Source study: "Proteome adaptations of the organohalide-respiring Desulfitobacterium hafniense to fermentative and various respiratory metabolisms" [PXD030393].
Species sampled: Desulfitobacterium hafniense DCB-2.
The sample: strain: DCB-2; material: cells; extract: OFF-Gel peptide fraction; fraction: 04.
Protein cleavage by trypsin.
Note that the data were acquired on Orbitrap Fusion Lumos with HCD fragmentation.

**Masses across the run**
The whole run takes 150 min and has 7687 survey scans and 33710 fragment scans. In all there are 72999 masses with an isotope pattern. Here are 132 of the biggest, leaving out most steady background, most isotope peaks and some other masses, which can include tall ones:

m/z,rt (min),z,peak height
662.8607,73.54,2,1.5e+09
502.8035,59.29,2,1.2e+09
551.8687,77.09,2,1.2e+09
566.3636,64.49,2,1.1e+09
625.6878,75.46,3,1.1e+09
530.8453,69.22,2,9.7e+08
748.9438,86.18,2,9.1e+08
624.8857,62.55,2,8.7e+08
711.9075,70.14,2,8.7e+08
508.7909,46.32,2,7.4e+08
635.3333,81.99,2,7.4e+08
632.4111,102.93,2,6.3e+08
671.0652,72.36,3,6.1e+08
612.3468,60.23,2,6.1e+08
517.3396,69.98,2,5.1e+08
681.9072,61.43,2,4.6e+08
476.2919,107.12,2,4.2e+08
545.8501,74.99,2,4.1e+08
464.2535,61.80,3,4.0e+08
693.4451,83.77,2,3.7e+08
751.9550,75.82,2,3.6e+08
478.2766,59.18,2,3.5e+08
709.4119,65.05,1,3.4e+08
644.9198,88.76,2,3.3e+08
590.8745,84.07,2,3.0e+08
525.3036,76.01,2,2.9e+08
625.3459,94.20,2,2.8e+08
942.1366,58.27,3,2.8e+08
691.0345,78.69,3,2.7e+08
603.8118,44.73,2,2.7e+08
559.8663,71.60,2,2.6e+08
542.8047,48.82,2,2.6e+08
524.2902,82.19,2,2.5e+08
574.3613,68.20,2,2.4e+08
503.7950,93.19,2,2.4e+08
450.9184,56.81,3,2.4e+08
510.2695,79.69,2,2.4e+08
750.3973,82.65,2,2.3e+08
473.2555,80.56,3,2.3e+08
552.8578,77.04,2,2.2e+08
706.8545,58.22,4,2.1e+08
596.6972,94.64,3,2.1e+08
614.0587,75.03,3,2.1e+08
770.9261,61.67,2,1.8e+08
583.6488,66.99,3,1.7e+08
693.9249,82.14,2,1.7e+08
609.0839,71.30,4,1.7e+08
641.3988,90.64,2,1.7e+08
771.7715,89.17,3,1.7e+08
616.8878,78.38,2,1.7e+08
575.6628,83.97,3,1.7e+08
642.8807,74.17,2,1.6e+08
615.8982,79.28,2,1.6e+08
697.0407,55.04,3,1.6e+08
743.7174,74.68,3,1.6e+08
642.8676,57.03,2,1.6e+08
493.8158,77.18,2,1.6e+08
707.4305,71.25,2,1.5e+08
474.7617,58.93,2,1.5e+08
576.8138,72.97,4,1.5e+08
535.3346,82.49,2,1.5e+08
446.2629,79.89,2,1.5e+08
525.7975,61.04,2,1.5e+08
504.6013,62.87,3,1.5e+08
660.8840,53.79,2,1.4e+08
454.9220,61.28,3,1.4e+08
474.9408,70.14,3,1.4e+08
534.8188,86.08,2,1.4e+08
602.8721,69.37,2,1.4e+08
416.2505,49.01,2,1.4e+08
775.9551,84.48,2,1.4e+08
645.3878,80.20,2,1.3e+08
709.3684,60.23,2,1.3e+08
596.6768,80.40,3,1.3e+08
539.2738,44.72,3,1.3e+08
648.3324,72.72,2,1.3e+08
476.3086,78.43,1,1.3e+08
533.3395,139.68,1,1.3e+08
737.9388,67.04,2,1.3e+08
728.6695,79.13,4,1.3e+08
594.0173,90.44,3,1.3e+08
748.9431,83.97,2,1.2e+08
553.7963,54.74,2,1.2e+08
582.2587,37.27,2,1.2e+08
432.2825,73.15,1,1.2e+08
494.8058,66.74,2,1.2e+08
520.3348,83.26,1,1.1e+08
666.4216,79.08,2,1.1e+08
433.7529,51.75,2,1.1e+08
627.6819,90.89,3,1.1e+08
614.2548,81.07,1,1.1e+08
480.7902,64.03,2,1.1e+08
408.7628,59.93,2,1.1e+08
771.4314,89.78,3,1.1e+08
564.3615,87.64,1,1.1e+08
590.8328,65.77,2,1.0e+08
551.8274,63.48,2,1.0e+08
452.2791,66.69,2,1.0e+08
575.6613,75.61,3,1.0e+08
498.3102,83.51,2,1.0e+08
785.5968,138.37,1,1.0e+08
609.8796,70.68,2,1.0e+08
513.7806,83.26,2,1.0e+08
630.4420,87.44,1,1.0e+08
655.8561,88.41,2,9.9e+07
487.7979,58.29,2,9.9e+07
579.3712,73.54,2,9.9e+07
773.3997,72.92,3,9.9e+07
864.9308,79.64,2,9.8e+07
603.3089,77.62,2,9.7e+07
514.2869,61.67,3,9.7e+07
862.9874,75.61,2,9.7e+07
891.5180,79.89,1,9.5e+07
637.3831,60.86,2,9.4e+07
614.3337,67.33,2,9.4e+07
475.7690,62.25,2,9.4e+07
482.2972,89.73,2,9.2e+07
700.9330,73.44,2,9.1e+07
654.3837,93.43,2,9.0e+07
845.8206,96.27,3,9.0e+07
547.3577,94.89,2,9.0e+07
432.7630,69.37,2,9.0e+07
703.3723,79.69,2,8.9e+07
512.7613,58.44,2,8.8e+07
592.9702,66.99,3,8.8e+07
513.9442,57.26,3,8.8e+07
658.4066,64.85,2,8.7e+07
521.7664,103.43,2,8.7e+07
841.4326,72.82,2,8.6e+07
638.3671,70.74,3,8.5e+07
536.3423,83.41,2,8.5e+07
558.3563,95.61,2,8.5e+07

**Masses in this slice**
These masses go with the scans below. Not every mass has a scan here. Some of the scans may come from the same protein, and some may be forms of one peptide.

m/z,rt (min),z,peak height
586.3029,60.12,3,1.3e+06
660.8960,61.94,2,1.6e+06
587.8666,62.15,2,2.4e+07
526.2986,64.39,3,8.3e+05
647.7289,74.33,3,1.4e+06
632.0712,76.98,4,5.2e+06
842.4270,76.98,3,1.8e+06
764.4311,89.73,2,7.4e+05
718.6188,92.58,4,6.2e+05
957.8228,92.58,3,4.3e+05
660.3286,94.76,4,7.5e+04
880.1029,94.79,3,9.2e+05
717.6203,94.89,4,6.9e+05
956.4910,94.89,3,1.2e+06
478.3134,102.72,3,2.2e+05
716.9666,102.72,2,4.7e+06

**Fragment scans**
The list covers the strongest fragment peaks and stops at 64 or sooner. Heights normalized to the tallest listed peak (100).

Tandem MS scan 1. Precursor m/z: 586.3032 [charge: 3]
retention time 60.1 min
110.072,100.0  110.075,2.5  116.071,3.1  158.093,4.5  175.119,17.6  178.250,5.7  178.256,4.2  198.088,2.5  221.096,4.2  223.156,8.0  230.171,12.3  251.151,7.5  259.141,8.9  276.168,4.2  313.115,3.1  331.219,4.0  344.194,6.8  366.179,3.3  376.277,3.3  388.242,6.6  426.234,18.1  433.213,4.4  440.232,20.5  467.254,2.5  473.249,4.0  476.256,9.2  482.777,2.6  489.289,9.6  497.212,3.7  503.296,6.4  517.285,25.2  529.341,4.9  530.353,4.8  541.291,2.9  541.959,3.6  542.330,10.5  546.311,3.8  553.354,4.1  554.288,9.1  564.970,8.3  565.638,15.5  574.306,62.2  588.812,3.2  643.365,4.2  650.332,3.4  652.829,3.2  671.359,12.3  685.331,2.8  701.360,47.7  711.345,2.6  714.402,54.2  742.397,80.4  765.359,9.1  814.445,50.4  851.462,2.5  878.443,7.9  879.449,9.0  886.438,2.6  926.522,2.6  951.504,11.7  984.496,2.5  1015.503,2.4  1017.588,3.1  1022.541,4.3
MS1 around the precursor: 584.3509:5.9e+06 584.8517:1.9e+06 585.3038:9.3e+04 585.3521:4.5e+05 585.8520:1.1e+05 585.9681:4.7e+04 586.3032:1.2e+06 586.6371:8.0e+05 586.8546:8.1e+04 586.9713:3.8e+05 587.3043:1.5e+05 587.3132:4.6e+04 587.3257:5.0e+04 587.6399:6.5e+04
Annotated peaks: {"175.12": "y1 +R", "276.17": "y2 +T", "503.30": "y4 +NI", "650.33": "y5 +M(+15.99)", "765.36": "y6 +D", "878.44": "y7 +L", "1015.50": "y8 +H", "685.33": "y12(2+)", "331.22": "b1 +(+229.16)-T", "388.24": "b2 +G", "517.29": "b3 +E", "574.31": "b4 +G", "671.36": "b5 +P", "742.40": "b6 +A", "879.45": "b7 +H", "440.23": "b7(2+)", "554.29": "b9(2+) +LD", "158.09": "y1-17", "259.14": "y2-17", "701.36": "y6-64", "814.45": "y7-64", "951.50": "y8-64", "1022.54": "y9-64", "489.29": "a3", "546.31": "a4", "643.37": "a5", "714.40": "a6", "851.46": "a7", "564.97": "parent-64(3+)", "223.16": "int. HL-28", "251.15": "int. HL", "366.18": "int. HLD", "110.07": "imm. H", "230.17": "intact tag"}
Sequences that fit:
1. (+229.16)-TGEGPAHLDM(+15.99)NITR: firm

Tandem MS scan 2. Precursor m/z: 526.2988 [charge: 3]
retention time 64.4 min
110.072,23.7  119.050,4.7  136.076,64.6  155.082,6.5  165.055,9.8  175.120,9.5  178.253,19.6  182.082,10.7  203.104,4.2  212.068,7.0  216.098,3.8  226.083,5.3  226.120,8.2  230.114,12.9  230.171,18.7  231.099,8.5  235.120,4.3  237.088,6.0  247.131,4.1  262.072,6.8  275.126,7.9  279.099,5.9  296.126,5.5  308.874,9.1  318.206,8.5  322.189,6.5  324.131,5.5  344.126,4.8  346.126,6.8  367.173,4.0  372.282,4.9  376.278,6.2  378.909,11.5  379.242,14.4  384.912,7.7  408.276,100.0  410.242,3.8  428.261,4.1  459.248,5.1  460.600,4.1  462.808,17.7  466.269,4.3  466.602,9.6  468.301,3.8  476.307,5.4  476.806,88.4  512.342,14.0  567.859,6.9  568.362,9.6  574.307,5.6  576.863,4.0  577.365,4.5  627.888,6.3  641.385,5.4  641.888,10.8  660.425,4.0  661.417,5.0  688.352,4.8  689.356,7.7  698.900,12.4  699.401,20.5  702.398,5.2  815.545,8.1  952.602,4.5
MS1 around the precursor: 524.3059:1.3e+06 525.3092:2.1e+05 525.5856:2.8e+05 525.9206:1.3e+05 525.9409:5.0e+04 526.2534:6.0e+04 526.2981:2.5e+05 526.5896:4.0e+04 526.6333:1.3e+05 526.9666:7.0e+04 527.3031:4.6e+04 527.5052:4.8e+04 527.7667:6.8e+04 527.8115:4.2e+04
Annotated peaks: {"182.08": "y1 +Y", "296.13": "y2 +N", "815.55": "b3 +(+229.16)-IK(+229.16)D", "408.28": "b3(2+)", "952.60": "b4 +H", "476.81": "b4(2+)", "576.86": "b6(2+) +VT", "641.39": "b7(2+) +E", "279.10": "y2-17", "567.86": "b6-18(2+)", "203.10": "int. TE-28", "231.10": "int. TE", "110.07": "imm. H", "136.08": "imm. Y", "230.17": "intact tag", "568.36": "b6-18(2+) M+1", "577.37": "b6(2+) M+1"}
Sequences that fit:
1. (+229.16)-IK(+229.16)DHVTENY: good

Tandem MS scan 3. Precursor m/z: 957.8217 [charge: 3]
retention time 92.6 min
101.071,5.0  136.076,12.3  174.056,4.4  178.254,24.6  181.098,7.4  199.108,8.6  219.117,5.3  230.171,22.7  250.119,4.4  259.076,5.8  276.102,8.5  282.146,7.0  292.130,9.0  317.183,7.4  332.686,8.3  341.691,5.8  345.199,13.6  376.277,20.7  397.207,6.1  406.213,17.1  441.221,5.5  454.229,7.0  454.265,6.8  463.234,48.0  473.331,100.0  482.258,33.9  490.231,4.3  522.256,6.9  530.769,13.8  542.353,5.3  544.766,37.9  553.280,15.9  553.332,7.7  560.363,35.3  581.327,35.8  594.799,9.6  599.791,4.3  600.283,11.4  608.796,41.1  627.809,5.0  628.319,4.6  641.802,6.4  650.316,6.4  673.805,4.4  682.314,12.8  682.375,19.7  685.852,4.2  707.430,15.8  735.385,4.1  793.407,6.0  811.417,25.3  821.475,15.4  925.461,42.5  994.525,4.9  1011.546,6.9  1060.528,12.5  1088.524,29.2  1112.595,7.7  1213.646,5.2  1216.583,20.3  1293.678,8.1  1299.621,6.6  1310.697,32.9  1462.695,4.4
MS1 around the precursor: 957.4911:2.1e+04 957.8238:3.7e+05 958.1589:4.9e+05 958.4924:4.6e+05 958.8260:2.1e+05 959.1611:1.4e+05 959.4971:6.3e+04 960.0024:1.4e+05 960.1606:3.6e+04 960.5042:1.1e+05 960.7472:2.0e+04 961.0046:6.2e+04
Annotated peaks: {"376.28": "y1 +K(+229.16)", "473.33": "y2 +P", "560.36": "y3 +S", "707.43": "y4 +F", "821.48": "y5 +N", "1011.55": "y6 +W(+3.99)", "1112.60": "y7 +T", "1213.65": "y8 +T", "1310.70": "y9 +P", "345.20": "b1 +(+229.16)-D", "482.26": "b2 +H", "581.33": "b3 +V", "682.38": "b4 +T", "341.69": "b4(2+)", "811.42": "b5 +E", "406.21": "b5(2+)", "925.46": "b6 +N", "463.23": "b6(2+)", "1088.52": "b7 +Y", "544.77": "b7(2+)", "1216.58": "b8 +Q", "608.80": "b8(2+)", "682.31": "b9(2+) +M(+15.99)", "1462.70": "b10 +V", "542.35": "y3-18", "994.53": "y6-17", "1293.68": "y9-17", "332.69": "b4-18(2+)", "793.41": "b5-18", "397.21": "b5-18(2+)", "454.23": "b6-18(2+)", "599.79": "b8-18(2+)", "600.28": "b8-17(2+)", "1299.62": "b9-64", "673.81": "b9-17(2+)", "454.27": "a2", "553.33": "a3", "1060.53": "a7", "181.10": "int. PT-18", "199.11": "int. PT", "276.10": "int. QM(+15.99)", "292.13": "int. YQ", "490.23": "int. PTTW(+3.99)", "101.07": "imm. Q", "136.08": "imm. Y", "230.17": "intact tag"}
Sequences that fit:
1. (+229.16)-DHVTENYQM(+15.99)VVPTTW(+3.99)NFSPK(+229.16): good

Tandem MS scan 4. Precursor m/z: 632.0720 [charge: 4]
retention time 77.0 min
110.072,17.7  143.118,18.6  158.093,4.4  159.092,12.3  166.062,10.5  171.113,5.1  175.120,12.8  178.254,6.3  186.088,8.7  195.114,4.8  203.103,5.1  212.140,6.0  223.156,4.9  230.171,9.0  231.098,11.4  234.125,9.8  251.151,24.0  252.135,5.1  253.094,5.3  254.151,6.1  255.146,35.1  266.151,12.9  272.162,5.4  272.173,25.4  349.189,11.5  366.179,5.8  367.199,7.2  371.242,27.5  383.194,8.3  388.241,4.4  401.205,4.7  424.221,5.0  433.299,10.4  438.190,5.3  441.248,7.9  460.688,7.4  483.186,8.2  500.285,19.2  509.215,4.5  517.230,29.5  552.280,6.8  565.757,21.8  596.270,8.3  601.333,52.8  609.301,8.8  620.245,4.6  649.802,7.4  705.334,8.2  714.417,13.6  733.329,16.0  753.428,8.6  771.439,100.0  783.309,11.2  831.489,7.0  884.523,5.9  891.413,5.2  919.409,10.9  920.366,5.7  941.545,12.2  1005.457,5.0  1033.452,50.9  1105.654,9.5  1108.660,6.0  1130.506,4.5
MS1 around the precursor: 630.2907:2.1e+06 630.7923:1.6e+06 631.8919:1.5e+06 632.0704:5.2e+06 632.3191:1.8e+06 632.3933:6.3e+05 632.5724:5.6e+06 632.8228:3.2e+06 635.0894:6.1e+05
Annotated peaks: {"175.12": "y1 +R", "272.17": "y2 +P", "371.24": "y3 +V", "500.29": "y4 +E", "601.33": "y5 +T", "714.42": "y6 +L", "771.44": "y7 +G", "884.52": "y8 +I", "941.55": "y9 +G", "251.15": "b2 +IH", "366.18": "b3 +D", "596.27": "b5 +TE", "733.33": "b6 +H", "919.41": "b7 +W", "1033.45": "b8 +N", "517.23": "b8(2+)", "1130.51": "b9 +P", "565.76": "b9(2+)", "649.80": "b11(2+) +PA", "158.09": "y1-17", "255.15": "y2-17", "753.43": "y7-18", "223.16": "a2", "705.33": "a6", "891.41": "a7", "1005.46": "a8", "143.12": "int. GI-28", "171.11": "int. GI", "186.09": "int. GQ", "195.11": "int. PP", "203.10": "int. TE-28", "231.10": "int. TE", "253.09": "int. HD", "254.15": "int. GLT-18", "266.15": "int. PPA", "272.16": "int. GLT", "367.20": "int. PPAT", "401.21": "int. GLTE", "424.22": "int. PPATG", "438.19": "int. HWN", "483.19": "int. HDTE", "552.28": "int. PPATGQ", "110.07": "imm. H", "159.09": "imm. W"}
Sequences that fit:
1. IHDTEHWNPPATGQGIGLTEVPR: firm

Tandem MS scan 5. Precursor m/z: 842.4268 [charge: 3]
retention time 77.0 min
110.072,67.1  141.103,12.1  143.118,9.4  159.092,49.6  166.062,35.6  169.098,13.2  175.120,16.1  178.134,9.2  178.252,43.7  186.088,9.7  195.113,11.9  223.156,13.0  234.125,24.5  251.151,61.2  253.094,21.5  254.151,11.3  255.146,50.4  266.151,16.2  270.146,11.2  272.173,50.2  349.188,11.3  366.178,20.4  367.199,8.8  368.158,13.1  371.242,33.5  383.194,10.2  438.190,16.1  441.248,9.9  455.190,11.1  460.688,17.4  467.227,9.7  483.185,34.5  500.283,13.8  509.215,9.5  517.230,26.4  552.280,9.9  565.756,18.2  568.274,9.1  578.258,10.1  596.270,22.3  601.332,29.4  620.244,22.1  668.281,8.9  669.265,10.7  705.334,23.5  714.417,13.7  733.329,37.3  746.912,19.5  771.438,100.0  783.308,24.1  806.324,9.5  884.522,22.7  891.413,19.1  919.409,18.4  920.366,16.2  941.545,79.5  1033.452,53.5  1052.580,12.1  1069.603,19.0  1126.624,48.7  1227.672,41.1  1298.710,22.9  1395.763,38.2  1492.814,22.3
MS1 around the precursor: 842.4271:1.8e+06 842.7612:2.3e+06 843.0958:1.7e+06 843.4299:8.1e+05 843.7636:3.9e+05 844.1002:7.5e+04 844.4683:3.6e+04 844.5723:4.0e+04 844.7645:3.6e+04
The same neutral mass as scan 4, in a different charge state and at about the same time. Recurring here: scan 4's y2, y3, y4, y5, y6, y7, y8 and y9.
Annotated peaks: {"175.12": "y1 +R", "272.17": "y2 +P", "371.24": "y3 +V", "500.28": "y4 +E", "601.33": "y5 +T", "714.42": "y6 +L", "771.44": "y7 +G", "884.52": "y8 +I", "941.55": "y9 +G", "1069.60": "y10 +Q", "1126.62": "y11 +G", "1227.67": "y12 +T", "1298.71": "y13 +A", "1395.76": "y14 +P", "1492.81": "y15 +P", "746.91": "y15(2+)", "251.15": "b2 +IH", "366.18": "b3 +D", "467.23": "b4 +T", "596.27": "b5 +E", "733.33": "b6 +H", "919.41": "b7 +W", "1033.45": "b8 +N", "517.23": "b8(2+)", "565.76": "b9(2+) +P", "255.15": "y2-17", "1052.58": "y10-17", "578.26": "b5-18", "223.16": "a2", "568.27": "a5", "705.33": "a6", "891.41": "a7", "141.10": "int. PA-28", "169.10": "int. PA", "186.09": "int. GQ", "195.11": "int. PP", "253.09": "int. HD", "266.15": "int. PPA", "270.15": "int. PAT", "367.20": "int. PPAT", "368.16": "int. TEH", "438.19": "int. HWN", "483.19": "int. HDTE", "552.28": "int. PPATGQ", "110.07": "imm. H", "159.09": "imm. W"}
Sequences that fit:
1. IHDTEHWNPPATGQGIGLTEVPR: firm

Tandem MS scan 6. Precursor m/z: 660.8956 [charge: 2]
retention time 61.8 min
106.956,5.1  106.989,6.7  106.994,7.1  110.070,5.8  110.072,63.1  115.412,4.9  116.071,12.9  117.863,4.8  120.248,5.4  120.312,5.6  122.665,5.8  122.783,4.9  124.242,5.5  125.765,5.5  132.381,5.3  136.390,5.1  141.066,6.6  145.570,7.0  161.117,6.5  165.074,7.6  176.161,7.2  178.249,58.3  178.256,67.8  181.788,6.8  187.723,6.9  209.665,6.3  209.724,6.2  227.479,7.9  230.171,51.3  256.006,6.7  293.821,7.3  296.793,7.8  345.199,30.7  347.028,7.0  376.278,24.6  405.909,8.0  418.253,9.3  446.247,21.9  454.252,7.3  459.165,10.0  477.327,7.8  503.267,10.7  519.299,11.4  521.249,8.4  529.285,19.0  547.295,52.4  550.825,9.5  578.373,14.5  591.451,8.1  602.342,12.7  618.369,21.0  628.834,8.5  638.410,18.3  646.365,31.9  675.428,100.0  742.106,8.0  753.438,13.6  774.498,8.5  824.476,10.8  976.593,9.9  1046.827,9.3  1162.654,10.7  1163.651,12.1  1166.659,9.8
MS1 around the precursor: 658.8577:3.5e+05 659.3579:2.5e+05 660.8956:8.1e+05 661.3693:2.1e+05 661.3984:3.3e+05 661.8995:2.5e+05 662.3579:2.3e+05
Annotated peaks: {"376.28": "y1 +K(+229.16)", "477.33": "y2 +T", "578.37": "y3 +T", "675.43": "y4 +P", "774.50": "y5 +V", "976.59": "y7 +TT", "345.20": "b1 +(+229.16)-N(+0.98)", "446.25": "b2 +T", "547.30": "b3 +T", "646.37": "b4 +V", "529.29": "b3-18", "418.25": "a2", "519.30": "a3", "618.37": "a4", "230.17": "intact tag"}
Sequences that fit:
1. (+229.16)-N(+0.98)TTVPTTK(+229.16): firm

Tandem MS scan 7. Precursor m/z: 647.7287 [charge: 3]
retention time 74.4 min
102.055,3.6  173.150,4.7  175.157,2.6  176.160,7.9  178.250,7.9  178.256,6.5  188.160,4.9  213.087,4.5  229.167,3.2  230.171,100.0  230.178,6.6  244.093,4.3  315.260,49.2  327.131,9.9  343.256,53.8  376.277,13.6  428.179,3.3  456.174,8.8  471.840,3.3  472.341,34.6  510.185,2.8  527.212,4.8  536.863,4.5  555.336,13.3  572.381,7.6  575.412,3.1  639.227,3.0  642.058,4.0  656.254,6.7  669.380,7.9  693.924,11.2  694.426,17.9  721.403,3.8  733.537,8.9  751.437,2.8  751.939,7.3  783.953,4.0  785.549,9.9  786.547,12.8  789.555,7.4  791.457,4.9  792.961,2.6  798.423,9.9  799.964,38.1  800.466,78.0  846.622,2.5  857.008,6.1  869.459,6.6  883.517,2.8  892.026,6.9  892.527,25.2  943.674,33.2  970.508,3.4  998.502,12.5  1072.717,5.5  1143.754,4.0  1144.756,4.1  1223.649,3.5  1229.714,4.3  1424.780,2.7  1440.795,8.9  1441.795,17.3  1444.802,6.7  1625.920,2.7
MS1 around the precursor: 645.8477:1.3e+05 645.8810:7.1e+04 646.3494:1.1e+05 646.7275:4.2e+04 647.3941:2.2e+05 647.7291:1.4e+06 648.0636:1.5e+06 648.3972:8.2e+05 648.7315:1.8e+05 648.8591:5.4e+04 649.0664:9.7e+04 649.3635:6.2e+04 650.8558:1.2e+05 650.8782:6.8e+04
Annotated peaks: {"376.28": "y1 +K(+229.16)", "733.54": "y2 +K(+229.16)", "846.62": "y3 +I", "943.67": "y4 +P", "472.34": "y4(2+)", "1072.72": "y5 +E", "536.86": "y5(2+)", "1143.75": "y6 +A", "572.38": "y6(2+)", "693.92": "y8(2+) +NE", "751.44": "y9(2+) +D", "799.96": "y10(2+) +P", "343.26": "b1 +(+229.16)-I", "555.34": "b3 +PD", "669.38": "b4 +N", "798.42": "b5 +E", "869.46": "b6 +A", "998.50": "b7 +E", "791.46": "y10-17(2+)", "315.26": "a1", "970.51": "a7", "642.06": "parent-17(3+)", "213.09": "int. PD", "244.09": "int. NE", "327.13": "int. PDN", "456.17": "int. PDNE", "527.21": "int. PDNEA", "656.25": "int. PDNEAE", "102.06": "imm. E", "230.17": "intact tag", "694.43": "y8(2+) M+1", "1144.76": "y6 M+1"}
Sequences that fit:
1. (+229.16)-IPDNEAEPIK(+229.16)K(+229.16): firm

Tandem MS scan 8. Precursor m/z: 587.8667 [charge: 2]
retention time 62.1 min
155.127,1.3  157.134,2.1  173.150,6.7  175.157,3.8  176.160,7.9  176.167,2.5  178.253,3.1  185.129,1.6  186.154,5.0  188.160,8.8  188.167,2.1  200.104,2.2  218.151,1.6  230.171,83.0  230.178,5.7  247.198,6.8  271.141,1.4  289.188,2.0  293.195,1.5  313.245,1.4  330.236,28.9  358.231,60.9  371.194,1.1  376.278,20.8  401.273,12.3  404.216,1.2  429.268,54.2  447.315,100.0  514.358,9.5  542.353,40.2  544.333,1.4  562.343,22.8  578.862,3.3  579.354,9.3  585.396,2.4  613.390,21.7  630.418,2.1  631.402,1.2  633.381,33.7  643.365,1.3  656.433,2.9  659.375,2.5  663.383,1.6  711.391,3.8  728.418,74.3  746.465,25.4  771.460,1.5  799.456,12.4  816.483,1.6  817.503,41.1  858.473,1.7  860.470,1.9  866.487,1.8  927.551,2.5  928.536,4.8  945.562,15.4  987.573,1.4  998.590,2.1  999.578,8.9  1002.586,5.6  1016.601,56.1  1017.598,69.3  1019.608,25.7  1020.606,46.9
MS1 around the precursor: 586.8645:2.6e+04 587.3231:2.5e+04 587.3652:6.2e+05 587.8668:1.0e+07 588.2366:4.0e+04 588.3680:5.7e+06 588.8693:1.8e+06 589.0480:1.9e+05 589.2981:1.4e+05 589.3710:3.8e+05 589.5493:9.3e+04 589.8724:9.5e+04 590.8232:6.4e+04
Annotated peaks: {"376.28": "y1 +K(+229.16)", "447.32": "y2 +A", "562.34": "y3 +D", "633.38": "y4 +A", "746.47": "y5 +L", "817.50": "y6 +A", "358.23": "b1 +(+229.16)-Q", "429.27": "b2 +A", "542.35": "b3 +L", "613.39": "b4 +A", "728.42": "b5 +D", "799.46": "b6 +A", "544.33": "y3-18", "711.39": "b5-17", "330.24": "a1", "401.27": "a2", "514.36": "a3", "585.40": "a4", "771.46": "a6", "578.86": "parent-18(2+)", "579.35": "parent-17(2+)", "157.13": "int. AL-28", "185.13": "int. AL", "371.19": "int. ALAD", "230.17": "intact tag"}
Sequences that fit:
1. (+229.16)-QALADAK(+229.16): firm

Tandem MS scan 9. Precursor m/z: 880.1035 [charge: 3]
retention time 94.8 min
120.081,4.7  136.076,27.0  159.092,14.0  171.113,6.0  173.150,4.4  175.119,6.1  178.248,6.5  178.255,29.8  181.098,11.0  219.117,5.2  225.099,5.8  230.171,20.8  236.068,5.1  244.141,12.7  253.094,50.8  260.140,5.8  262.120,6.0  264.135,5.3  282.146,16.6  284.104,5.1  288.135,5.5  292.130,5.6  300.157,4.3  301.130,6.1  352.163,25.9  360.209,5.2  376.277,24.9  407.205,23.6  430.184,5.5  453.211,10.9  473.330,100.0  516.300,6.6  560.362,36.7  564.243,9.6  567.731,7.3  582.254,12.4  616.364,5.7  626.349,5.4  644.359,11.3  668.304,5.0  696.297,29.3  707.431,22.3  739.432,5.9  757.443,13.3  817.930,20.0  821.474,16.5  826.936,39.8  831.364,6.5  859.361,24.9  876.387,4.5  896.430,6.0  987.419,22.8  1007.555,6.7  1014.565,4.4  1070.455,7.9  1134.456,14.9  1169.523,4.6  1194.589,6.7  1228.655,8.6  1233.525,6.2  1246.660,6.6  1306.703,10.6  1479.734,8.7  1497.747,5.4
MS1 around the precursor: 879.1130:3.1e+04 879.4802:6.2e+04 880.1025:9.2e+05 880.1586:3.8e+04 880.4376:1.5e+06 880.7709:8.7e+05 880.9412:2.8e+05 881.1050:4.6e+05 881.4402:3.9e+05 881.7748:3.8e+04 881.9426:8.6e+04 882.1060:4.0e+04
Compared with scan 3, this peptide measures about 233.15 Da lighter. The peaks in common include scan 3's y1, y2, y3, y4 and y5.
Annotated peaks: {"376.28": "y1 +K(+229.16)", "473.33": "y2 +P", "560.36": "y3 +S", "707.43": "y4 +F", "821.47": "y5 +N", "1007.56": "y6 +W", "1306.70": "y9 +PTT", "253.09": "b2 +DH", "352.16": "b3 +V", "453.21": "b4 +T", "582.25": "b5 +E", "696.30": "b6 +N", "859.36": "b7 +Y", "430.18": "b7(2+)", "987.42": "b8 +Q", "1134.46": "b9 +M(+15.99)", "567.73": "b9(2+)", "1233.53": "b10 +V", "817.93": "y12-17(2+)", "564.24": "b5-18", "1070.46": "b9-64", "1169.52": "b10-64", "225.10": "a2", "668.30": "a6", "831.36": "a7", "260.14": "int. TW-28", "262.12": "int. NF", "264.14": "int. YQ-28", "282.15": "int. PTT-18", "288.14": "int. TW", "292.13": "int. YQ", "300.16": "int. PTT", "301.13": "int. WN", "120.08": "imm. F", "136.08": "imm. Y", "159.09": "imm. W", "230.17": "intact tag"}
Sequences that fit:
1. DHVTENYQM(+15.99)VVPTTWNFSPK(+229.16): firm

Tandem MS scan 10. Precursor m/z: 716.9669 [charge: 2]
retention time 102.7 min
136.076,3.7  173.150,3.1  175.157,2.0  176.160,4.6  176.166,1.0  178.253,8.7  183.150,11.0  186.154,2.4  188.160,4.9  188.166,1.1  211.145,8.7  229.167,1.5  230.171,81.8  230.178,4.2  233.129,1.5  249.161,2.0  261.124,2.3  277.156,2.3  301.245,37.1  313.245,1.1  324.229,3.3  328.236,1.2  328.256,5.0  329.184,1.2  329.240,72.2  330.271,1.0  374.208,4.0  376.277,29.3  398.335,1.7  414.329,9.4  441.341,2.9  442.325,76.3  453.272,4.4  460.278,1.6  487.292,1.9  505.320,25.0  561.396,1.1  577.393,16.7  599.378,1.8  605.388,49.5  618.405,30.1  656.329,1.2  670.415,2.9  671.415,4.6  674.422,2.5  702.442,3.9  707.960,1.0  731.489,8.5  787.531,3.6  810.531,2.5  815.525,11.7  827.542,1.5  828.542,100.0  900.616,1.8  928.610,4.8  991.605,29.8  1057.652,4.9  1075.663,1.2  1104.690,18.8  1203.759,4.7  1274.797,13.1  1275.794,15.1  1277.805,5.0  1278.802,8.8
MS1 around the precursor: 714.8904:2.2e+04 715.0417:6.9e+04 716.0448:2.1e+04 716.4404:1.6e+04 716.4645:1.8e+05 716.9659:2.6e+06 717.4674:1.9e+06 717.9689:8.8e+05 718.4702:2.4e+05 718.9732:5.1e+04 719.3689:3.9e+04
Annotated peaks: {"376.28": "y1 +K(+229.16)", "505.32": "y2 +E", "618.41": "y3 +I", "731.49": "y4 +I", "828.54": "y5 +P", "991.61": "y6 +Y", "1104.69": "y7 +L", "329.24": "b1 +(+229.16)-V", "442.33": "b2 +L", "605.39": "b3 +Y", "702.44": "b4 +P", "815.53": "b5 +I", "928.61": "b6 +I", "1057.65": "b7 +E", "810.53": "y5-18", "301.25": "a1", "414.33": "a2", "577.39": "a3", "787.53": "a5", "900.62": "a6", "707.96": "parent-18(2+)", "183.15": "int. PI-28", "211.15": "int. PI", "233.13": "int. YP-28", "249.16": "int. LY-28", "261.12": "int. YP", "277.16": "int. LY", "324.23": "int. PII", "374.21": "int. LYP", "453.27": "int. PIIE", "487.29": "int. LYPI", "136.08": "imm. Y", "230.17": "intact tag"}
Sequences that fit:
1. (+229.16)-VLYPIIEK(+229.16): firm

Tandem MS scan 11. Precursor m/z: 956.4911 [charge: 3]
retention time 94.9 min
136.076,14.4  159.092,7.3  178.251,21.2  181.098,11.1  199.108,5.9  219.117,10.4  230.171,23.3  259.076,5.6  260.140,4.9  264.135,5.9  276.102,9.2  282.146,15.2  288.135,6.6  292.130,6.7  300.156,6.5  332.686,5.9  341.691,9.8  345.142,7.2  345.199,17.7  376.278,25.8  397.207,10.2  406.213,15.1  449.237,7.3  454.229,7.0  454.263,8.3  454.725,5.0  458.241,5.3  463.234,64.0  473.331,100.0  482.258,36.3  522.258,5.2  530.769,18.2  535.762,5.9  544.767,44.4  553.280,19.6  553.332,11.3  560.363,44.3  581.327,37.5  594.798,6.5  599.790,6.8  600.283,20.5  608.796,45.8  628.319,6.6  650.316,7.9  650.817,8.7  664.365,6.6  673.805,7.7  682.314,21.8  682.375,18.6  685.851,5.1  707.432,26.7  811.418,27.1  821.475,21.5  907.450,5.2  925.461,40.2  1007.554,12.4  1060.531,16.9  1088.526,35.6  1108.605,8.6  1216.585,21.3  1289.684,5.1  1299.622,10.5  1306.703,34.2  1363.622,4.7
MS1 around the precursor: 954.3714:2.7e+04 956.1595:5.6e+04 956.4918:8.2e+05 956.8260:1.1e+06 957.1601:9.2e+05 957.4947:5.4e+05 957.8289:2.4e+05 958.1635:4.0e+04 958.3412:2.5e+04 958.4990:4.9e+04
Relative to scan 9, the neutral mass is about 229.16 Da heavier. The peaks in common include that scan's y1, y2, y3, y4, y5, y6 and y9. Moved by the same mass: that scan's b2 to 482.26, b3 to 581.33, b4 to 682.38, b5 to 811.42, b6 to 925.46.
Annotated peaks: {"376.28": "y1 +K(+229.16)", "473.33": "y2 +P", "560.36": "y3 +S", "707.43": "y4 +F", "821.48": "y5 +N", "1007.55": "y6 +W", "1108.61": "y7 +T", "1306.70": "y9 +PT", "345.20": "b1 +(+229.16)-D", "482.26": "b2 +H", "581.33": "b3 +V", "682.38": "b4 +T", "341.69": "b4(2+)", "811.42": "b5 +E", "406.21": "b5(2+)", "925.46": "b6 +N", "463.23": "b6(2+)", "1088.53": "b7 +Y", "544.77": "b7(2+)", "1216.59": "b8 +Q", "608.80": "b8(2+)", "1363.62": "b9 +M(+15.99)", "682.31": "b9(2+)", "1289.68": "y9-17", "664.37": "b4-18", "332.69": "b4-18(2+)", "397.21": "b5-18(2+)", "907.45": "b6-18", "454.23": "b6-18(2+)", "454.73": "b6-17(2+)", "535.76": "b7-18(2+)", "599.79": "b8-18(2+)", "600.28": "b8-17(2+)", "1299.62": "b9-64", "673.81": "b9-17(2+)", "454.26": "a2", "553.33": "a3", "1060.53": "a7", "181.10": "int. PT-18", "199.11": "int. PT", "260.14": "int. TW-28", "264.14": "int. YQ-28", "276.10": "int. QM(+15.99)", "282.15": "int. PTT-18", "288.14": "int. TW", "292.13": "int. YQ", "300.16": "int. PTT", "345.14": "int. TEN", "136.08": "imm. Y", "159.09": "imm. W", "230.17": "intact tag"}
Sequences that fit:
1. (+229.16)-DHVTENYQM(+15.99)VVPTTWNFSPK(+229.16): firm

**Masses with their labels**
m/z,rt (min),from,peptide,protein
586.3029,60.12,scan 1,(+229.16)-TGEGPAHLDM(+15.99)NITR,dnaK
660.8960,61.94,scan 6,(+229.16)-N(+0.98)TTVPTTK(+229.16),dnaK
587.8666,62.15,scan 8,(+229.16)-QALADAK(+229.16),dnaK
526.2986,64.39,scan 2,(+229.16)-IK(+229.16)DHVTENY,Hydrogen:quinone oxidoreductase (B8FWF6)
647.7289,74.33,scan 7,(+229.16)-IPDNEAEPIK(+229.16)K(+229.16),dnaK
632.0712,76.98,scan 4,IHDTEHWNPPATGQGIGLTEVPR,Hydrogen:quinone oxidoreductase (B8FWF6)
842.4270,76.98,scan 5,IHDTEHWNPPATGQGIGLTEVPR,Hydrogen:quinone oxidoreductase (B8FWF6)
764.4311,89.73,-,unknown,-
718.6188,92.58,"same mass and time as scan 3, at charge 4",(+229.16)-DHVTENYQM(+15.99)VVPTTW(+3.99)NFSPK(+229.16),Hydrogen:quinone oxidoreductase (B8FWF6)
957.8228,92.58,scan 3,(+229.16)-DHVTENYQM(+15.99)VVPTTW(+3.99)NFSPK(+229.16),Hydrogen:quinone oxidoreductase (B8FWF6)
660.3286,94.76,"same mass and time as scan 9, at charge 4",DHVTENYQM(+15.99)VVPTTWNFSPK(+229.16),Hydrogen:quinone oxidoreductase (B8FWF6)
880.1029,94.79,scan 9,DHVTENYQM(+15.99)VVPTTWNFSPK(+229.16),Hydrogen:quinone oxidoreductase (B8FWF6)
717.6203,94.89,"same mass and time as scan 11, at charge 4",(+229.16)-DHVTENYQM(+15.99)VVPTTWNFSPK(+229.16),Hydrogen:quinone oxidoreductase (B8FWF6)
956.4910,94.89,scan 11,(+229.16)-DHVTENYQM(+15.99)VVPTTWNFSPK(+229.16),Hydrogen:quinone oxidoreductase (B8FWF6)
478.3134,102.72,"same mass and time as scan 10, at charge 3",(+229.16)-VLYPIIEK(+229.16),dnaK
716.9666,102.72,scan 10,(+229.16)-VLYPIIEK(+229.16),dnaK

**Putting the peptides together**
- Scans 1, 6, 7, 8 and 10: 5 peptides of Chaperone protein DnaK (dnaK, B8FUN4). These scans cover residues 260-273, 293-299, 386-393, 528-538 and 565-572 of its 614 residues.
- Scans 2, 3, 4, 5, 9 and 11: 3 peptides of Hydrogen:quinone oxidoreductase (Dhaf_2742, B8FWF6). These scans cover residues 408-430 and 439-460 of its 518 residues.